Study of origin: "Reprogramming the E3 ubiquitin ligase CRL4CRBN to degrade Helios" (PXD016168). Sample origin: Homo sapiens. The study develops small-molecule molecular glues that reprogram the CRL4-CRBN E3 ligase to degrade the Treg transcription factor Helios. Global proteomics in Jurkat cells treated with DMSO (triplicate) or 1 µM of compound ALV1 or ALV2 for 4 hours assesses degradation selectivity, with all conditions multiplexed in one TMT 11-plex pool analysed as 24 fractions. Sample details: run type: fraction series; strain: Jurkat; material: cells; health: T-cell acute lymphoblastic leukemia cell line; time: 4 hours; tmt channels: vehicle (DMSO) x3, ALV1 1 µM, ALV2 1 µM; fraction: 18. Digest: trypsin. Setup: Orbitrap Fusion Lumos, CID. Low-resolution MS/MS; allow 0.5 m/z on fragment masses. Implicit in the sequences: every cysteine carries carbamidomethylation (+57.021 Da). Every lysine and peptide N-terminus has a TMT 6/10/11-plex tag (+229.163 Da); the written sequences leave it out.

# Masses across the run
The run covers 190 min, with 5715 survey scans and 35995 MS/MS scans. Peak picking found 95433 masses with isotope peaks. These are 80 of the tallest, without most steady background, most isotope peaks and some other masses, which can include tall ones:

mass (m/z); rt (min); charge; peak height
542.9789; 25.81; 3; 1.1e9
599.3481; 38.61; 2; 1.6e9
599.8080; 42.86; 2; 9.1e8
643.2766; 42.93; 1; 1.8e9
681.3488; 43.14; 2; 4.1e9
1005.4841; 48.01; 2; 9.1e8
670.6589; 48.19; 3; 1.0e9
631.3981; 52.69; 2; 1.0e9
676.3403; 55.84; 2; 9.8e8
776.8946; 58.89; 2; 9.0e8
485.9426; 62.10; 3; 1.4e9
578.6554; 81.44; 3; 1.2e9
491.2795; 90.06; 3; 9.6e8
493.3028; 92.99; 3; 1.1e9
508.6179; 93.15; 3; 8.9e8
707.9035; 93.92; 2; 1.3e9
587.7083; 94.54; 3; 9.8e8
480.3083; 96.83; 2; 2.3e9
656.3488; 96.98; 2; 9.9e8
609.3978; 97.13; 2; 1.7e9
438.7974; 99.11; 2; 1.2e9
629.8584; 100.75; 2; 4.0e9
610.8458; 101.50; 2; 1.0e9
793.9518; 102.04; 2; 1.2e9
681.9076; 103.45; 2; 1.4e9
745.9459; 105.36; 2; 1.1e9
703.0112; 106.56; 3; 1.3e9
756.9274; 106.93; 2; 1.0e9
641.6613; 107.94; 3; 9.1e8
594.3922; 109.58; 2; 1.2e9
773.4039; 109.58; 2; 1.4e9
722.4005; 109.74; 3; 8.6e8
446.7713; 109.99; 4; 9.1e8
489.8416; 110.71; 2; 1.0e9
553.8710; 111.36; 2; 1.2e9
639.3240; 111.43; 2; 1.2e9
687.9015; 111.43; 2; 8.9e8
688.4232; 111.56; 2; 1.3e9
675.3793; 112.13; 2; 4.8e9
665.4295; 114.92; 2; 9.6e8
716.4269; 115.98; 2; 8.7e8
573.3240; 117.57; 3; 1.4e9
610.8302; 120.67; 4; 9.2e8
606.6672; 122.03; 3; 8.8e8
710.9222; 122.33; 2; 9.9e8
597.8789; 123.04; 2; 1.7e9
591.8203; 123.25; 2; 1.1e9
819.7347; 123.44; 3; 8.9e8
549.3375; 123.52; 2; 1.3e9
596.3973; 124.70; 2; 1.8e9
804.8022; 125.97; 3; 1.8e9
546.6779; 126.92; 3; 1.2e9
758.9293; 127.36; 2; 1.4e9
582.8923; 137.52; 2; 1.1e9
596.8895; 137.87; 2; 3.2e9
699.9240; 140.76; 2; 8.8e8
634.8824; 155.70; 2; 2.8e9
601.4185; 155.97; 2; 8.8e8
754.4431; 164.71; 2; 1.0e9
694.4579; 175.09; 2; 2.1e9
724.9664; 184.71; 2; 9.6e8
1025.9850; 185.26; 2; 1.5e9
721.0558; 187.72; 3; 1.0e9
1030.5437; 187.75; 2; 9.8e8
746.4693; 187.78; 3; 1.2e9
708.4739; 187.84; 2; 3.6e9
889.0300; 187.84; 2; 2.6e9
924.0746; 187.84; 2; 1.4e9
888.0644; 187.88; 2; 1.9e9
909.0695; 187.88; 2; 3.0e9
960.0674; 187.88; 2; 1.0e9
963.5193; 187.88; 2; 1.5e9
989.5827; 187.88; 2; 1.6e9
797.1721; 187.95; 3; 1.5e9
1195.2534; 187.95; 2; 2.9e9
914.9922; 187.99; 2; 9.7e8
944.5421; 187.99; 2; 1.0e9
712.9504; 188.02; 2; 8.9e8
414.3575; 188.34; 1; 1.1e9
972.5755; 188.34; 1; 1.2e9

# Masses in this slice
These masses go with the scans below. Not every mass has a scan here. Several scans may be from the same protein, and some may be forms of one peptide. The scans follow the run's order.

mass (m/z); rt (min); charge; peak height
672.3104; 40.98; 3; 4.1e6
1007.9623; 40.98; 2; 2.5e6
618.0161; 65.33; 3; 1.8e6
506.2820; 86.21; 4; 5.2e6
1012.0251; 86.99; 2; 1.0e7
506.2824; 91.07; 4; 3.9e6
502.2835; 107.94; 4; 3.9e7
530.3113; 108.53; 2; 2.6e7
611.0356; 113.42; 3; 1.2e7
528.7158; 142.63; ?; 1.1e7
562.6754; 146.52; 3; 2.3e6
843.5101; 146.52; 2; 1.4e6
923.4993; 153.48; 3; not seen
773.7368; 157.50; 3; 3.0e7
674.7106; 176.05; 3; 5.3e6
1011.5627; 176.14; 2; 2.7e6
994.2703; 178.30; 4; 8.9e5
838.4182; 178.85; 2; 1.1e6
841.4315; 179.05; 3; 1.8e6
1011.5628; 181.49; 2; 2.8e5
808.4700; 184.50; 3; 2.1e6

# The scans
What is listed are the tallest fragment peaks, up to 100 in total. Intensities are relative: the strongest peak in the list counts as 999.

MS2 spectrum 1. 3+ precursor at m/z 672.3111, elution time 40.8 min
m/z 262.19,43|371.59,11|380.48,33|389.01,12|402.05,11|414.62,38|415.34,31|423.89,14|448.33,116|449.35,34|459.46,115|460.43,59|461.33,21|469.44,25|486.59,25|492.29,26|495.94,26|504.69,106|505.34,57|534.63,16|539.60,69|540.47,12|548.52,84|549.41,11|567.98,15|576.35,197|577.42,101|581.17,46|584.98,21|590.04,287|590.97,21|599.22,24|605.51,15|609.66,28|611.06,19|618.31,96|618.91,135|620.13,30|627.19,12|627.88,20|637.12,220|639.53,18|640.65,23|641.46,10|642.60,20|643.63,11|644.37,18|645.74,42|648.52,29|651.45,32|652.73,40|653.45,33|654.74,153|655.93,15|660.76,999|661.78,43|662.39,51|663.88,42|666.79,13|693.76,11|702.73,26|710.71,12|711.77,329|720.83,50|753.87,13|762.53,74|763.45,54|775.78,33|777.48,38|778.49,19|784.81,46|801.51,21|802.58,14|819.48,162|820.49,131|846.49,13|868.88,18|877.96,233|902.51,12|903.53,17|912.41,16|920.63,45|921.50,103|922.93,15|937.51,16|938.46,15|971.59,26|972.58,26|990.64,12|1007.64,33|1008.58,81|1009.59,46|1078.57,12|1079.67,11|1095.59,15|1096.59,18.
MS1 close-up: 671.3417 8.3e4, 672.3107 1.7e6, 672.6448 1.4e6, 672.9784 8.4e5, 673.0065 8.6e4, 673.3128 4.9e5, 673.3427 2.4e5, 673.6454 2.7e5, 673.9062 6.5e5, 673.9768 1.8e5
Assignment: M(ox)DPSTCASTGSVQWSR
Chance of being right: 99%
Source protein: Disintegrin and metalloproteinase domain-containing protein 10 (ADAM10, O14672)
Fragment ions: y2 262.19 | y3 448.33 | y4 576.35 | y7 819.48 | y8 920.63 | y9 1007.64 | b2 492.29 | b5 777.48 | b7 1008.58 | b8++ 548.52 | y7-H2O 801.51 | b9-H2O++ 590.04 | b10-H2O++ 618.31 | b12-H2O++ 711.77 | y9++ or b7++ 504.69 | y3 iso1 449.35 | y4 iso1 577.42 | b5 iso1 778.49 | y7-H2O iso1 802.58 | b7 iso1 1009.59

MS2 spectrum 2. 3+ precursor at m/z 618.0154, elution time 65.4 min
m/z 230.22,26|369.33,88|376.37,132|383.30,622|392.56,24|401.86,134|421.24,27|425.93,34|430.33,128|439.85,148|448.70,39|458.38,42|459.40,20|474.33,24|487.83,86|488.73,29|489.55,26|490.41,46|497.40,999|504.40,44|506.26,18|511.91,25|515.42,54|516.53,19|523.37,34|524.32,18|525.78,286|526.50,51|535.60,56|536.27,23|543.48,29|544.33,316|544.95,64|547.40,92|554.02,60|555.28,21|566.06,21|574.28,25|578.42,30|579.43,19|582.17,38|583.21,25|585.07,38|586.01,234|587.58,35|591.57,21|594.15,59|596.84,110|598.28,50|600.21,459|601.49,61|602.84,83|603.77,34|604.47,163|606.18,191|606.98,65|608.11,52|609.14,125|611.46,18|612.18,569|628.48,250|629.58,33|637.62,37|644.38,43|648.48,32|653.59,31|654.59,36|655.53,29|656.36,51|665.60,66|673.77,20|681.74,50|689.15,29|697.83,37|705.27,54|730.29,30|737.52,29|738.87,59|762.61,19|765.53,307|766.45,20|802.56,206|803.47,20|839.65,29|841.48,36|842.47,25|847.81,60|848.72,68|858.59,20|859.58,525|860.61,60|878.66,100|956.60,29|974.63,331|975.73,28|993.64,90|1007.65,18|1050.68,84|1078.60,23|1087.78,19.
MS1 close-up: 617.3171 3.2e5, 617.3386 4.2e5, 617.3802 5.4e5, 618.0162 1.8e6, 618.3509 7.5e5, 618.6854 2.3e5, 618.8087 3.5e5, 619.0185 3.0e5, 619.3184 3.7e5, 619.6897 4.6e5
Assignment: VEGLHIN(deam)GPTGGNK
Chance of being right: 99%
Source protein: Mesoderm induction early response protein 1 (MIER1, Q8N108)
Fragment ions: y1 376.37 | y2 490.41 | y3 547.40 | y4 604.47 | y6 802.56 | y6++ 401.86 | y7 859.58 | y8 974.63 | y8++ 487.83 | y9 1087.78 | y9++ 544.33 | b2 458.38 | b3 515.42 | b4 628.48 | b5 765.53 | b5++ 383.30 | b6 878.66 | b6++ 439.85 | b7 993.64 | b8 1050.68 | b8++ 525.78 | a2 or y7++ 430.33 | b7++ or b3-H2O 497.40 | p-H2O+++ 612.18 | b3 iso1 516.53 | b4 iso1 629.58 | b5 iso1 766.45 | y6 iso1 803.47 | y8 iso1 975.73

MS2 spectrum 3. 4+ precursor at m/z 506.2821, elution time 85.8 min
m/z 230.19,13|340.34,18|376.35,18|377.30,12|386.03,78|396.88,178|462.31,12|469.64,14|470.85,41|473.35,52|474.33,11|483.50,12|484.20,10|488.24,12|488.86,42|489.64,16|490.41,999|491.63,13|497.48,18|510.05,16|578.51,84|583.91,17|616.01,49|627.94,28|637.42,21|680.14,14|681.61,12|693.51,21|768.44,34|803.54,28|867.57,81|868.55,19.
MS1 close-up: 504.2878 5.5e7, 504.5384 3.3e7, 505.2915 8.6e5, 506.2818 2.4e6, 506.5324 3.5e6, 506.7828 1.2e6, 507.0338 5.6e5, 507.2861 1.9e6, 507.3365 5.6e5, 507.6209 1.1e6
Assignment: M(ox)LFMVHPEYRPK
Chance of being right: 90%
Runners-up: MLFM(ox)VHPEYRPK, 5%
Source protein: Casein kinase II subunit beta (CSNK2B, P67870)
Fragment ions for the first candidate: y2 473.35 | y4++ 396.88 | y7++ 578.51 | y7+++ 386.03 | y8++ 627.94 | y9++ 693.51 | b2 490.41 | b3 637.42 | b4 768.44 | b5 867.57 | b8++ 616.01 | y2 iso1 474.33 | b5 iso1 868.55

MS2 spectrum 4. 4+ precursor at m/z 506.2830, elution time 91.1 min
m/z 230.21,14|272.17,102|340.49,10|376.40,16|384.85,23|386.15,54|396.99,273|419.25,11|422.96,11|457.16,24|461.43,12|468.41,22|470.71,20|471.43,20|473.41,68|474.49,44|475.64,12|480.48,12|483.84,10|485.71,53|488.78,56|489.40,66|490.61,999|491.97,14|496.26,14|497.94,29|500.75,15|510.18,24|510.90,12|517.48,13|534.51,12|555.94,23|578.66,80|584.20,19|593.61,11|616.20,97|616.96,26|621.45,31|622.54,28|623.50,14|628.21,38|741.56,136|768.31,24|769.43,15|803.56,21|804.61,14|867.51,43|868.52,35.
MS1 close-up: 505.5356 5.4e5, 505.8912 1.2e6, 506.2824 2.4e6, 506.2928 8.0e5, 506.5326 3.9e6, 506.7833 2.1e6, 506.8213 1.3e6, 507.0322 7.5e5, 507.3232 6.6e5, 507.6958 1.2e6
Same precursor as scan 3, but 5 min later. A modification may sit on another residue here, which would move the fragments between the two sites. The peaks in common include scan 3's b5, b8++, y2 and y4++.
Assignment: MLFM(ox)VHPEYRPK
Chance of being right: 95%
Runners-up: M(ox)LFMVHPEYRPK, 5%
Source protein: Casein kinase II subunit beta (CSNK2B, P67870)
Fragment ions for the first candidate: y2 473.41 | y4++ 396.99 | b3 621.45 | b5 867.51 | b8++ 616.20

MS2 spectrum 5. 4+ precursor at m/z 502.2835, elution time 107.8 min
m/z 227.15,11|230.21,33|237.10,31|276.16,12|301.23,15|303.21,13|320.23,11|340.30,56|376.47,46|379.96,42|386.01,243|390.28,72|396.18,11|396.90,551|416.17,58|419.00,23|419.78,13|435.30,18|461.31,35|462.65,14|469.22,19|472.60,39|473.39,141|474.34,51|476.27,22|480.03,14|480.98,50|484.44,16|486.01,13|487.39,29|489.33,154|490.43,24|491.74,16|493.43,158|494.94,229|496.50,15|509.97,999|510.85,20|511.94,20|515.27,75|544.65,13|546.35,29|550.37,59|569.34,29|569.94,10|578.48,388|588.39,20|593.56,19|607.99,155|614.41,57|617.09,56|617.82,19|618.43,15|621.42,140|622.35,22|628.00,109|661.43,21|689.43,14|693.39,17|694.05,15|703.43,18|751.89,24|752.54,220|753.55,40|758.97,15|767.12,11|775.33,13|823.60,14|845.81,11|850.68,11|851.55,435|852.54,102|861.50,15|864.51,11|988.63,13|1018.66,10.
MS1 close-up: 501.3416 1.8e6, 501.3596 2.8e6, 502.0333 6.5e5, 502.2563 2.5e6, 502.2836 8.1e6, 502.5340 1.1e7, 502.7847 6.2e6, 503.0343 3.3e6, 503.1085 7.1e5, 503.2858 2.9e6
Relative to scan 3, this peptide measures about 15.99 Da lighter. Shared peaks include scan 3's y2, y4++, y7++, y7+++ and y8++. Moved by the same mass, divided by the ion's charge: that scan's b3 to 621.42, b4 to 752.54, b5 to 851.55, b8++ to 607.99.
Assignment: MLFMVHPEYRPK
Chance of being right: 99%
Source protein: Casein kinase II subunit beta (CSNK2B, P67870)
Fragment ions: y1 376.47 | y2 473.39 | y4++ 396.90 | y5++ 461.31 | y6++ 509.97 | y7++ 578.48 | y7+++ 386.01 | y8++ 628.00 | b3 621.42 | b4 752.54 | b5 851.55 | b6++ 494.94 | b8++ 607.99 | y7-H2O++ 569.34 | b3 iso1 622.35 | b4 iso1 753.55 | b5 iso1 852.54

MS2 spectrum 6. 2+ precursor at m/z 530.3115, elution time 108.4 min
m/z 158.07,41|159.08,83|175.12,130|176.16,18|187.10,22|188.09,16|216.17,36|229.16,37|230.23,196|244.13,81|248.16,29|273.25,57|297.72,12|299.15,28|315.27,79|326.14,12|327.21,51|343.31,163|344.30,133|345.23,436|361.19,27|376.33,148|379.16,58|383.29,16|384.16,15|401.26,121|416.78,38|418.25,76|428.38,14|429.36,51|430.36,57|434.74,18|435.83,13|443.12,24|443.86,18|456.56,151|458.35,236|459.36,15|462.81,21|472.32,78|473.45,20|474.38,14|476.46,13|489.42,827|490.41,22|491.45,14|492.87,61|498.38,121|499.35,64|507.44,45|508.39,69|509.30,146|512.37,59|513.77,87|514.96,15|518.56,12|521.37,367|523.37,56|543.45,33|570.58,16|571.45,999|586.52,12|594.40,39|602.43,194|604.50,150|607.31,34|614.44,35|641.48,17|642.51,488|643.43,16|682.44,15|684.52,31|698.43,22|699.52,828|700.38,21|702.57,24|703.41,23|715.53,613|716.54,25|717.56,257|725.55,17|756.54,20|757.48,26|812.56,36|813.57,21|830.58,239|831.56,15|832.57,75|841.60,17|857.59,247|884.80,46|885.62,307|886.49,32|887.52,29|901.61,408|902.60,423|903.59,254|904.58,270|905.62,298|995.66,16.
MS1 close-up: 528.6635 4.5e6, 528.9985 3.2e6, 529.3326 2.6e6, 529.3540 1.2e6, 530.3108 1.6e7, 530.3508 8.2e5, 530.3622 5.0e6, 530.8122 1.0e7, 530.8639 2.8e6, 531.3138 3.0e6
Assignment: DLLAGWR
Chance of being right: 99%
Source protein: tRNA (guanosine(18)-2'-O)-methyltransferase TARBP1 (TARBP1, Q13395)
Fragment ions: y1 175.12 | y2 361.19 | y3 418.25 | y4 489.42 | y5 602.43 | y6 715.53 | b1 345.23 | b2 458.35 | b3 571.45 | b4 642.51 | b5 699.52 | b6 885.62 | y2-H2O 343.31 | y3-NH3 401.26 | y4-NH3 472.32 | y6-NH3 698.43 | a2 430.36 | a3 543.45 | a4 614.44 | a6 857.59 | p-H2O++ 521.37 | immonium W 159.08 | b2 iso1 459.36 | y4-NH3 iso1 473.45 | y4 iso1 490.41 | b4 iso1 643.43 | b5 iso1 700.38 | y6 iso1 716.54 | b6 iso1 886.49

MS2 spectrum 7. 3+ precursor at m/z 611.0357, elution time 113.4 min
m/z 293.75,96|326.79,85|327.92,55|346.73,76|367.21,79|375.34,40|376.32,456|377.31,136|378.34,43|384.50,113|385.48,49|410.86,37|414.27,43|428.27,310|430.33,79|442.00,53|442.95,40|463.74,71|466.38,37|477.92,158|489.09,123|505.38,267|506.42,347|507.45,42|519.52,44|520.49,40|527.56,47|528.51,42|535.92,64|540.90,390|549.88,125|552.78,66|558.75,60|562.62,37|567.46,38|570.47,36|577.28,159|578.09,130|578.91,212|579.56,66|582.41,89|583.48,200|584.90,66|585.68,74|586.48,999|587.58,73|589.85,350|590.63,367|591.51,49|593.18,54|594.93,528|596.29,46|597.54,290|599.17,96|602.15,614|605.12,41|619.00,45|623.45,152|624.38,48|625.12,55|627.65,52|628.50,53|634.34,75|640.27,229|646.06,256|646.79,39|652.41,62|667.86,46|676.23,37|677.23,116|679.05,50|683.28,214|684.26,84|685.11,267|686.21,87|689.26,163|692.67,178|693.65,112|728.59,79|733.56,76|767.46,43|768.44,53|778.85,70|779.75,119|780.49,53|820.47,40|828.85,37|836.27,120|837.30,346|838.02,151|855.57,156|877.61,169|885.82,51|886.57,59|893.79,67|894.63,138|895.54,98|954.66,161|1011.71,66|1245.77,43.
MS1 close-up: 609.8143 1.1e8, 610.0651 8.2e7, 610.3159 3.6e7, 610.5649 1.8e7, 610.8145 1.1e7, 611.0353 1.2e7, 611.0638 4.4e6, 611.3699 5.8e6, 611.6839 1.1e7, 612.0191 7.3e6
Assignment: VHILYVGSM(ox)PLK
Chance of being right: 99%
Source protein: Exosome complex component CSL4 (EXOSC1, Q9Y3B2)
Fragment ions: y1 376.32 | y3 586.48 | y3++ 293.75 | y4 733.56 | y5 820.47 | y6 877.61 | y7++ 489.09 | y8++ 570.47 | y10++ 683.28 | b2 466.38 | b3 579.56 | b4 692.67 | b5 855.57 | b5++ 428.27 | b6 954.66 | b6++ 477.92 | b7 1011.71 | b7++ 506.42 | b8++ 549.88 | b9 1245.77 | b9++ 623.45 | b11++ 728.59 | b8-H2O++ 540.90 | y1 iso1 377.31 | y3 iso1 587.58

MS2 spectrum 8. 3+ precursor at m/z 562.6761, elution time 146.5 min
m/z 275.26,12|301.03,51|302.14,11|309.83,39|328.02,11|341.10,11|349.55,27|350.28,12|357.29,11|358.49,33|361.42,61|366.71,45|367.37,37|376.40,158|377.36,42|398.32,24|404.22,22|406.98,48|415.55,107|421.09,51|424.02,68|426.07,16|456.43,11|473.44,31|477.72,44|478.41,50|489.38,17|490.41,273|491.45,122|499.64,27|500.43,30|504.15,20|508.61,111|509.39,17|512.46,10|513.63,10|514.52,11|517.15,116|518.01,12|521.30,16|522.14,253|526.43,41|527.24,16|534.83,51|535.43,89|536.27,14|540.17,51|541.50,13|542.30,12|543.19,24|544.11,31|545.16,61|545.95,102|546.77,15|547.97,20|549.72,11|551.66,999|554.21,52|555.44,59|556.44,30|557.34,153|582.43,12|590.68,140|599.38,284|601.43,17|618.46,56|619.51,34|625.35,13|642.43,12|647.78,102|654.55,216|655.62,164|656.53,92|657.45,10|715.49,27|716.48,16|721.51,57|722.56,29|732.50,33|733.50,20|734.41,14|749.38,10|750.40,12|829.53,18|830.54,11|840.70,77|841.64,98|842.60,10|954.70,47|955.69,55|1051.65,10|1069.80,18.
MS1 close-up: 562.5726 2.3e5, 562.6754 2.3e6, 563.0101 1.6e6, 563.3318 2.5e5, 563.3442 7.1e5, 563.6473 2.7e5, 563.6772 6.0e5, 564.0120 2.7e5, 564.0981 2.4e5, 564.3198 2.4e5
Assignment: LLVVWNNQNK
Chance of being right: 99%
Source protein: Exostosin-2 (EXT2, Q93063)
Fragment ions: y1 376.40 | y2 490.41 | y3 618.46 | y3++ 309.83 | y4 732.50 | y5++ 424.02 | y6++ 517.15 | b3 555.44 | b4 654.55 | b5 840.70 | b6 954.70 | y4-NH3 715.49 | y1 iso1 377.36 | y2 iso1 491.45 | y4-NH3 iso1 716.48 | y4 iso1 733.50

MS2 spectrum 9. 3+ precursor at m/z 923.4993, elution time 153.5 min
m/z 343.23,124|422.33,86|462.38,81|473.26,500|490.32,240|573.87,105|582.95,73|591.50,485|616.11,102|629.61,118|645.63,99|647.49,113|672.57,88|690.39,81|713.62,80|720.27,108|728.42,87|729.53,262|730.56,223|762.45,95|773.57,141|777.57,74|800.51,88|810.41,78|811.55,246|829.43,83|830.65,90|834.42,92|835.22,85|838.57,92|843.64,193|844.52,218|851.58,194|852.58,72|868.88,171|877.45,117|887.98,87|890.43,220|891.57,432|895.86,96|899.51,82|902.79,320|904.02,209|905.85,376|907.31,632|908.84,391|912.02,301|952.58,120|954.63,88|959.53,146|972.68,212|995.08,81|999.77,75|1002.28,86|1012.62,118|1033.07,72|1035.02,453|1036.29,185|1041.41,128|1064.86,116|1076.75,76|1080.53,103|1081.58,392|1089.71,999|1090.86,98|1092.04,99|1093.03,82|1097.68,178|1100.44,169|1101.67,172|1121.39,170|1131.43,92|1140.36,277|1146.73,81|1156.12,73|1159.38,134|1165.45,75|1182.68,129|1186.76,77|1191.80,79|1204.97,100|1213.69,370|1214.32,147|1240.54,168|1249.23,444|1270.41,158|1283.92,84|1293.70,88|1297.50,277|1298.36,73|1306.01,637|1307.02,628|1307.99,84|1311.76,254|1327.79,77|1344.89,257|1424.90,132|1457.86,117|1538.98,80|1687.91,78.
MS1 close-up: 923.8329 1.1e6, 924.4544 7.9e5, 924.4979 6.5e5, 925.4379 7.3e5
Assignment: LFTPYTETEINEEELTKPR
Chance of being right: 99%
Source protein: Rab proteins geranylgeranyltransferase component A 2 (CHML, P26374)
Fragment ions: y3 629.61 | y5 843.64 | y5++ 422.33 | y6 972.68 | y7 1101.67 | y8++ 616.11 | y9 1344.89 | y10 1457.86 | y10++ 729.53 | y12 1687.91 | y12++ 844.52 | y13++ 908.84 | y14++ 959.53 | y15++ 1041.41 | y16++ 1089.71 | y17++ 1140.36 | y18++ 1213.69 | b1 343.23 | b2 490.32 | b3 591.50 | b5 851.58 | b6 952.58 | b7 1081.58 | b8 1182.68 | b9 1311.76 | b10 1424.90 | b11 1538.98 | b12++ 834.42 | b17++ 1249.23 | y9-NH3 1327.79 | b9-H2O 1293.70 | b9-H2O++ 647.49 | a2 462.38 | y6-H2O or b14-H2O++ 954.63 | b5 iso1 852.58

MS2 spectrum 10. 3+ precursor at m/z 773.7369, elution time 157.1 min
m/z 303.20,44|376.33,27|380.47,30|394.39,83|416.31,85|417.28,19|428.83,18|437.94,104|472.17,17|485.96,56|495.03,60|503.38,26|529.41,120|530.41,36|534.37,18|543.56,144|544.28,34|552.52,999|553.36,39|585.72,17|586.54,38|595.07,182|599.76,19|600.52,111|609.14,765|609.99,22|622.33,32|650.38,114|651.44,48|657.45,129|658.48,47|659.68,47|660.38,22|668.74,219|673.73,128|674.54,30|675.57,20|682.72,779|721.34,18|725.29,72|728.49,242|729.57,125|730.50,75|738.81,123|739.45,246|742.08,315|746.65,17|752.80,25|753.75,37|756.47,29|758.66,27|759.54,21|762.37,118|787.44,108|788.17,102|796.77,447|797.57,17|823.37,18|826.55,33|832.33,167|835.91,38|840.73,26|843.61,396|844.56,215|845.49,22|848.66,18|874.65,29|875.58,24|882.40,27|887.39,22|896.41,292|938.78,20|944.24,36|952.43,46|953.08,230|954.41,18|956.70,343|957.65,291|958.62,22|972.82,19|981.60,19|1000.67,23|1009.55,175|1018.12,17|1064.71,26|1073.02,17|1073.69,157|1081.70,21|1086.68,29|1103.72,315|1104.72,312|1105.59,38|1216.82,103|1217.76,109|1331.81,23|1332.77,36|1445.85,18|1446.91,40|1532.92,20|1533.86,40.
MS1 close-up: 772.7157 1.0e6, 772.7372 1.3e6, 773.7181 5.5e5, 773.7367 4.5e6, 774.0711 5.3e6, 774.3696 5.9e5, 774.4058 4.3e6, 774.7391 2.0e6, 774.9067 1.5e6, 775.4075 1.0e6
Assignment: EGSFHSNDLFLDAQLLQR
Chance of being right: 99%
Source protein: GTPase IMAP family member 5 (GIMAP5, Q96F15)
Fragment ions: y2 303.20 | y4 529.41 | y5 657.45 | y6 728.49 | y7 843.61 | y8 956.70 | y9 1103.72 | y10 1216.82 | y11 1331.81 | y12 1445.85 | y13 1532.92 | b3 503.38 | b4 650.38 | b5++ 394.39 | b6 874.65 | b6++ 437.94 | b7++ 495.03 | b10++ 682.72 | b11++ 738.81 | b12++ 796.77 | b13++ 832.33 | b14++ 896.41 | b2 or y3 416.31 | y9-H2O++ or b8-H2O++ 543.56 | y9++ or b8++ 552.52 | y10++ or b9++ 609.14 | b5 or b12-H2O++ 787.44 | y4 iso1 530.41 | b4 iso1 651.44 | y5 iso1 658.48 | y6 iso1 729.57 | y7 iso1 844.56

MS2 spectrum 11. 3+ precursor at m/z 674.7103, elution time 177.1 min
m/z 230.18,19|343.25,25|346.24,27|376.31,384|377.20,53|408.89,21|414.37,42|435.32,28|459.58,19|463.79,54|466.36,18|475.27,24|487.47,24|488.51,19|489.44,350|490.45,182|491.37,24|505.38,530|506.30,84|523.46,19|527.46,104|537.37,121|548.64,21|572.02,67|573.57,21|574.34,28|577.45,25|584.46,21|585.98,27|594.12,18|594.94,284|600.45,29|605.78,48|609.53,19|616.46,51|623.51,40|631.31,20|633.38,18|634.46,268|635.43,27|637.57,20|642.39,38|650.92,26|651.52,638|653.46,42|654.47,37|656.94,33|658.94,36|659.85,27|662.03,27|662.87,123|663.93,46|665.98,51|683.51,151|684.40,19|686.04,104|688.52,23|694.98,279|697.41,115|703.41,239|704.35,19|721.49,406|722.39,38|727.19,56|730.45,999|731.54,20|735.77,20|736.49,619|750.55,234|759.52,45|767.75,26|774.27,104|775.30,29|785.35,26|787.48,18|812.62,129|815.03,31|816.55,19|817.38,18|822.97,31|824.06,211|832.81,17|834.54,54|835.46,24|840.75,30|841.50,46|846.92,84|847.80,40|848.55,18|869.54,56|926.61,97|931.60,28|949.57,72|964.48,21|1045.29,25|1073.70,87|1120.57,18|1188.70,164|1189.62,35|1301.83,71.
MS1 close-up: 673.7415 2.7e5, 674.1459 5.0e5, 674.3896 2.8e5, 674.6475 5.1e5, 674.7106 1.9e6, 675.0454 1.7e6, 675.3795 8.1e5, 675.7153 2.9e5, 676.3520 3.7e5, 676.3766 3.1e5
Assignment: LAIGVEGGFDLSEEK
Chance of being right: 99%
Source protein: Ubiquitin carboxyl-terminal hydrolase 5 (USP5, P45974)
Fragment ions: y1 376.31 | y2 505.38 | y3 634.46 | y4 721.49 | y5 834.54 | y6 949.57 | y8++ 577.45 | y9++ 605.78 | b1 343.25 | b2 414.37 | b3 527.46 | b4 584.46 | b5 683.51 | b6 812.62 | b7 869.54 | b7++ 435.32 | b8 926.61 | b9 1073.70 | b9++ 537.37 | b10 1188.70 | b10++ 594.94 | b11 1301.83 | b11++ 651.52 | b12++ 694.98 | b13++ 759.52 | b14++ 824.06 | y3-H2O 616.46 | y4-H2O 703.41 | y6-H2O 931.60 | b12-H2O++ 686.04 | b13-H2O++ 750.55 | b14-H2O++ 815.03 | y1 iso1 377.20 | y2 iso1 506.30 | y3 iso1 635.43 | b5 iso1 684.40 | y4-H2O iso1 704.35 | y4 iso1 722.39 | y5 iso1 835.46 | b10 iso1 1189.62

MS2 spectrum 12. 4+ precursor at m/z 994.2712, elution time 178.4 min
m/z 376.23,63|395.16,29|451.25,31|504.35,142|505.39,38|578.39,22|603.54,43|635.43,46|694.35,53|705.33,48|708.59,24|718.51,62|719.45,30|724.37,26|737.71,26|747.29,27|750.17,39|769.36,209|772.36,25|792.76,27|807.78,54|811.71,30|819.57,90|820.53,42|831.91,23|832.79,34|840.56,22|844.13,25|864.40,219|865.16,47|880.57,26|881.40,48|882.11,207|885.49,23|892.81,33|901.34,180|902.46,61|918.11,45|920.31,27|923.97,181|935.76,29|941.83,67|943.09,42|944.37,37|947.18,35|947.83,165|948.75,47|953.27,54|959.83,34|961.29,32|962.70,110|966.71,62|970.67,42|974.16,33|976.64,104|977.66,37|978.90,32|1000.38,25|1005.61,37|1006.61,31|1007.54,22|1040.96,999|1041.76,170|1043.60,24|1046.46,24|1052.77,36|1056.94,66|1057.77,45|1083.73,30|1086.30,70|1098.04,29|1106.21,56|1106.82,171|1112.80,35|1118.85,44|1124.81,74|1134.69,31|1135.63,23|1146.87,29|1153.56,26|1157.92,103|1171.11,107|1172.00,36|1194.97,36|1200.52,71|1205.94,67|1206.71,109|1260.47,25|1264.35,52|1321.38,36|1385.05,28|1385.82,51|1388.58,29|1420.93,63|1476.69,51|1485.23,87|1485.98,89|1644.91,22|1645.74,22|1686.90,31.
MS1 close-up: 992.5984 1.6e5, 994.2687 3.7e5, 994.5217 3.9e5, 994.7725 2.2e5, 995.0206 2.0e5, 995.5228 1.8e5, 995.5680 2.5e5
Assignment: LKPGDWSQQDIGTN(deam)LVEADNQAEWTDVQK
Chance of being right: 40%
Runners-up: LKPGDWSQQ(deam)DIGTNLVEADNQAEWTDVQK, 20%; LKPGDWSQ(deam)QDIGTNLVEADNQAEWTDVQK, 20%; LKPGDWSQQDIGTNLVEADNQAEWTDVQK isolated at M+1, 5%
Source protein: tRNA (guanosine(18)-2'-O)-methyltransferase TARBP1 (TARBP1, Q13395)
Fragment ions for the first candidate: y1 376.23 | y2 504.35 | y4 718.51 | y5 819.57 | y6 1005.61 | y7 1134.69 | y13++ 882.11 | y18++ 1124.81 | b11++ 864.40 | b16++ 1106.82 | b17++ 1171.11 | b18++ 1206.71 | b19++ 1264.35 | b20++ 1321.38 | b22++ 1420.93 | b23++ 1485.23 | y2 iso1 505.39 | y4 iso1 719.45 | y5 iso1 820.53 | y7 iso1 1135.63

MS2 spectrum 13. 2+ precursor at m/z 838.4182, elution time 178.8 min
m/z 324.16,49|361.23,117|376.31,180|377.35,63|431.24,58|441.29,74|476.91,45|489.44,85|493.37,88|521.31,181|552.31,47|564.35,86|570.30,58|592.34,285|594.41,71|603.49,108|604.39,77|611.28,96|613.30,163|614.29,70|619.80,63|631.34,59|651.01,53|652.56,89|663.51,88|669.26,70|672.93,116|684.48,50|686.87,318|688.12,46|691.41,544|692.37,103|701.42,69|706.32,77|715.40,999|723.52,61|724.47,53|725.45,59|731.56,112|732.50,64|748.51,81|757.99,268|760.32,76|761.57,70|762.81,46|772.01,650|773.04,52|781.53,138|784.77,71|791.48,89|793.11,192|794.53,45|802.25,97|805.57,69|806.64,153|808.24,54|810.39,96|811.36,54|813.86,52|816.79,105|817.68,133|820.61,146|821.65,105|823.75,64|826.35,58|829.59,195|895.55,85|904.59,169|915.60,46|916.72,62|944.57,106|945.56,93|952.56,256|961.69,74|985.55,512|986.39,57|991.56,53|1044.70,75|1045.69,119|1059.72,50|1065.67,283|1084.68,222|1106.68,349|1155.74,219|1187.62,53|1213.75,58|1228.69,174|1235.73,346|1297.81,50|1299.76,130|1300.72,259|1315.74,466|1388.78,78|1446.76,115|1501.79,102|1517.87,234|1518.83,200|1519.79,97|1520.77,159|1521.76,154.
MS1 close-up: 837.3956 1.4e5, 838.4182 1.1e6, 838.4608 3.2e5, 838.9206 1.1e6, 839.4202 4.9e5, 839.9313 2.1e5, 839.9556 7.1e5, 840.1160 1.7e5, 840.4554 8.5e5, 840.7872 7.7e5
Assignment: MCAVFGGIYCLR
Chance of being right: 99%
Source protein: Rab proteins geranylgeranyltransferase component A 2 (CHML, P26374) (or a close relative)
Fragment ions: y4 611.28 | y5 724.47 | y6 781.53 | y8 985.55 | y9 1084.68 | y10 1155.74 | y11 1315.74 | b1 361.23 | b2 521.31 | b3 592.34 | b4 691.41 | b6 895.55 | b7 952.56 | b8 1065.67 | b9 1228.69 | b10 1388.78 | b11 1501.79 | y3-NH3 431.24 | y4-NH3 594.41 | a2 493.37 | a3 564.35 | a4 663.51 | p-H2O++ 829.59 | b4 iso1 692.37 | y8 iso1 986.39

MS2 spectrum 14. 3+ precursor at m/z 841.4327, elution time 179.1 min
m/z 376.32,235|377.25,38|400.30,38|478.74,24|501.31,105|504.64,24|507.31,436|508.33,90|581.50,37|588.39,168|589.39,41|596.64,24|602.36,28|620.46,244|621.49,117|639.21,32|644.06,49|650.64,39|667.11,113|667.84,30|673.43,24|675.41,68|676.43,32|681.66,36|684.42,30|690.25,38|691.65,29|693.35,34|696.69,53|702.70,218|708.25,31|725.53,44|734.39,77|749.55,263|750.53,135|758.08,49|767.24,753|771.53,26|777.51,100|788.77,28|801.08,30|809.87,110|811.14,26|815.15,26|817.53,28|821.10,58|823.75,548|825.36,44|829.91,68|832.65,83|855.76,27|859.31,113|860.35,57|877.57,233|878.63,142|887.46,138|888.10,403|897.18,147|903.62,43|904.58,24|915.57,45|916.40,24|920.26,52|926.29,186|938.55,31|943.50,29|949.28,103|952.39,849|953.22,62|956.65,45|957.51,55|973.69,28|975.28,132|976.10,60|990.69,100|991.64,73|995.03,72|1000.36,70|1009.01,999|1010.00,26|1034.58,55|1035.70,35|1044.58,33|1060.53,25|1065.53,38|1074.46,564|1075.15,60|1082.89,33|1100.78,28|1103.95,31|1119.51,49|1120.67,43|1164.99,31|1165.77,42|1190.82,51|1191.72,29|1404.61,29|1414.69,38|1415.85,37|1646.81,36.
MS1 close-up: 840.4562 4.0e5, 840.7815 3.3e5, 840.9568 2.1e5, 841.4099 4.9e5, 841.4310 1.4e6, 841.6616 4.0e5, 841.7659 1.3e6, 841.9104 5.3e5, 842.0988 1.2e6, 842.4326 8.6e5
Assignment: GHGGGFLTSCEAELQELMK
Chance of being right: 99%
Source protein: Centrosomal protein of 63 kDa (CEP63, Q96MT8)
Fragment ions: y1 376.32 | y2 507.31 | y3 620.46 | y4 749.55 | y5 877.57 | y6 990.69 | y8 1190.82 | b8 956.65 | b11++ 667.11 | b12++ 702.70 | b13++ 767.24 | b14++ 823.75 | b15++ 887.46 | b16++ 952.39 | b18++ 1074.46 | b8-H2O 938.55 | y1 iso1 377.25 | y2 iso1 508.33 | y3 iso1 621.49 | y4 iso1 750.53 | y5 iso1 878.63 | y6 iso1 991.64 | y8 iso1 1191.72

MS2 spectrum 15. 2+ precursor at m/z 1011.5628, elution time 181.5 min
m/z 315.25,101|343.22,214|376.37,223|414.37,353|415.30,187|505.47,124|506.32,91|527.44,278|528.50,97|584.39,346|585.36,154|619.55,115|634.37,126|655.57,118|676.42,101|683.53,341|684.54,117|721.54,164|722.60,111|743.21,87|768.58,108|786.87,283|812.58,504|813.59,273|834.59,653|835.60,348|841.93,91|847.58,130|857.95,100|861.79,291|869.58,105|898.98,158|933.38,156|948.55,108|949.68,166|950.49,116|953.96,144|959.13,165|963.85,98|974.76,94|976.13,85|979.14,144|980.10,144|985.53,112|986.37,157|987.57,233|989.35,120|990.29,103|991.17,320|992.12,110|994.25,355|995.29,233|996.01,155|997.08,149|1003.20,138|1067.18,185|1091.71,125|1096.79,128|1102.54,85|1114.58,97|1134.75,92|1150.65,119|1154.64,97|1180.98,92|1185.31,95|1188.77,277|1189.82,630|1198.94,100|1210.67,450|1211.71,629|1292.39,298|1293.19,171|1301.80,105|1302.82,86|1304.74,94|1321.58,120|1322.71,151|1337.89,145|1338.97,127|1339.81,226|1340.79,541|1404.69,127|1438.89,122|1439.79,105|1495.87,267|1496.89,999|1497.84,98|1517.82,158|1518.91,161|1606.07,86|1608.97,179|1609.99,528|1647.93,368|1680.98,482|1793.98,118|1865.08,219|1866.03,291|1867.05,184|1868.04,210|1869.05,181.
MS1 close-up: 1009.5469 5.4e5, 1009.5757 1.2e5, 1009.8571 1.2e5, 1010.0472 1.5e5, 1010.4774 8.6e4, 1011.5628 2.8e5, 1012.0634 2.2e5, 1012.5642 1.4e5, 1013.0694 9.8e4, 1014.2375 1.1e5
Same neutral mass as scan 11, at another charge, but 4 min later. The peaks in common include that scan's b10, b11, y1, y2, y3, y4, y5 and y6.
Assignment: LAIGVEGGFDLSEEK
Chance of being right: 99%
Source protein: Ubiquitin carboxyl-terminal hydrolase 5 (USP5, P45974)
Fragment ions: y1 376.37 | y2 505.47 | y3 634.37 | y4 721.54 | y5 834.59 | y6 949.68 | y9 1210.67 | y10 1339.81 | y11 1438.89 | y12 1495.87 | y13 1608.97 | b1 343.22 | b2 414.37 | b3 527.44 | b4 584.39 | b5 683.53 | b6 812.58 | b7 869.58 | b10 1188.77 | b11 1301.80 | b13 1517.82 | y10-NH3 1322.71 | a1 315.25 | a5 655.57 | b3 iso1 528.50 | b4 iso1 585.36 | b5 iso1 684.54 | b6 iso1 813.59 | y5 iso1 835.60 | y6 iso1 950.49 | b11 iso1 1302.82 | y11 iso1 1439.79 | b13 iso1 1518.91

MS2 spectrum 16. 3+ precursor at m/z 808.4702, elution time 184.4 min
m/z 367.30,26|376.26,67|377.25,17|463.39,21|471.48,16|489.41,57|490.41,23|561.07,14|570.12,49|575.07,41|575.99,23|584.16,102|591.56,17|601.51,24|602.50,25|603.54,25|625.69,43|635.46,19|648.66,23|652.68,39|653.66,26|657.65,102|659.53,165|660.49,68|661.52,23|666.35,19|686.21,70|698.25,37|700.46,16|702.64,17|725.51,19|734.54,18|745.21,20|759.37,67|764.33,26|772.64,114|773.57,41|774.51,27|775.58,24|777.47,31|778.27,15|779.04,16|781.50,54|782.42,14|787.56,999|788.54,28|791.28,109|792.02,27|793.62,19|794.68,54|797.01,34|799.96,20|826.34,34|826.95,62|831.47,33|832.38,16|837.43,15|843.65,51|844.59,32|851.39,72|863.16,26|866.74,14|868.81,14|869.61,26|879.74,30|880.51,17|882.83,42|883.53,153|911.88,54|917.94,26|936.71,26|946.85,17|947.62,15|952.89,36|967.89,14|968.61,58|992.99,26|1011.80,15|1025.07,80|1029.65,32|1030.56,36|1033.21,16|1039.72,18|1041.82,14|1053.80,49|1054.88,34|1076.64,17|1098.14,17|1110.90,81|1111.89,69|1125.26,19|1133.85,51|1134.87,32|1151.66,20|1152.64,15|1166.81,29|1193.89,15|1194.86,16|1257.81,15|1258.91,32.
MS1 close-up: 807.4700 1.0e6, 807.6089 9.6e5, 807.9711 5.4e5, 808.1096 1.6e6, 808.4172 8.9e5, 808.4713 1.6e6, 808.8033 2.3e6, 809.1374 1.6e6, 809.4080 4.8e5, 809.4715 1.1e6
Assignment: ALSCLGPTHM(ox)GPLALGILK
Chance of being right: 99%
Source protein: Integrator complex assembly factor BRAT1 (BRAT1, Q6PJG6)
Fragment ions: y1 376.26 | y2 489.41 | y3 602.50 | y4 659.53 | y5 772.64 | y6 843.65 | y8 1053.80 | y9 1110.90 | y13++ 797.01 | b6 831.47 | b8 1029.65 | b9 1166.81 | b9++ 584.16 | b10++ 657.65 | b13++ 791.28 | y1 iso1 377.25 | y2 iso1 490.41 | y4 iso1 660.49 | y5 iso1 773.57 | b6 iso1 832.38 | y6 iso1 844.59 | y8 iso1 1054.88 | y9 iso1 1111.89

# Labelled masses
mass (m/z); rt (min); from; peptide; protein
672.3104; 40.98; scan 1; M(ox)DPSTCASTGSVQWSR; ADAM10
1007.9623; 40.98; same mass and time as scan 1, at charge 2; M(ox)DPSTCASTGSVQWSR; ADAM10
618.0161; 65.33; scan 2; VEGLHIN(deam)GPTGGNK; MIER1
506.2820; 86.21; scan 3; M(ox)LFMVHPEYRPK (site uncertain); CSNK2B
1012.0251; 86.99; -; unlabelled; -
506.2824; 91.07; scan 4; MLFM(ox)VHPEYRPK (site uncertain); CSNK2B
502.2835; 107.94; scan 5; MLFMVHPEYRPK; CSNK2B
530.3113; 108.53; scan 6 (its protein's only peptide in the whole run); DLLAGWR; TARBP1 (rests on one peptide)
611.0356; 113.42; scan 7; VHILYVGSM(ox)PLK; EXOSC1
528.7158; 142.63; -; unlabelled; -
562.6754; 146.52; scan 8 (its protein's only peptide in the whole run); LLVVWNNQNK; EXT2 (rests on one peptide)
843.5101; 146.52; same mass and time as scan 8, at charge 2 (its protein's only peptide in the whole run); LLVVWNNQNK; EXT2 (rests on one peptide)
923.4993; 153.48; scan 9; LFTPYTETEINEEELTKPR; CHML
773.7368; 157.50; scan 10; EGSFHSNDLFLDAQLLQR; GIMAP5
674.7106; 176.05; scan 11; LAIGVEGGFDLSEEK; USP5
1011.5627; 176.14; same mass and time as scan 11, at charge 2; LAIGVEGGFDLSEEK; USP5
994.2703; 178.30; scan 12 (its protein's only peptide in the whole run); LKPGDWSQQDIGTN(deam)LVEADNQAEWTDVQK (uncertain); TARBP1 (rests on one peptide)
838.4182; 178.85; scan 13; MCAVFGGIYCLR; CHML (or a close relative)
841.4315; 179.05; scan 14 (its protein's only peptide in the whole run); GHGGGFLTSCEAELQELMK; CEP63 (rests on one peptide)
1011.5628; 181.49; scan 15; LAIGVEGGFDLSEEK; USP5
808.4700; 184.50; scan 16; ALSCLGPTHM(ox)GPLALGILK; BRAT1

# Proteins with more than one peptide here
- Scans 6 and 12: 2 peptides of tRNA (guanosine(18)-2'-O)-methyltransferase TARBP1 (TARBP1, Q13395). These scans cover residues 127-133 and 1404-1432 of its 1621 residues.
- Scans 9 and 13: 2 peptides of Rab proteins geranylgeranyltransferase component A 2 (CHML, P26374). These scans cover residues 392-403 and 529-547 of its 656 residues. 1 of the peptides could also come from a close relative.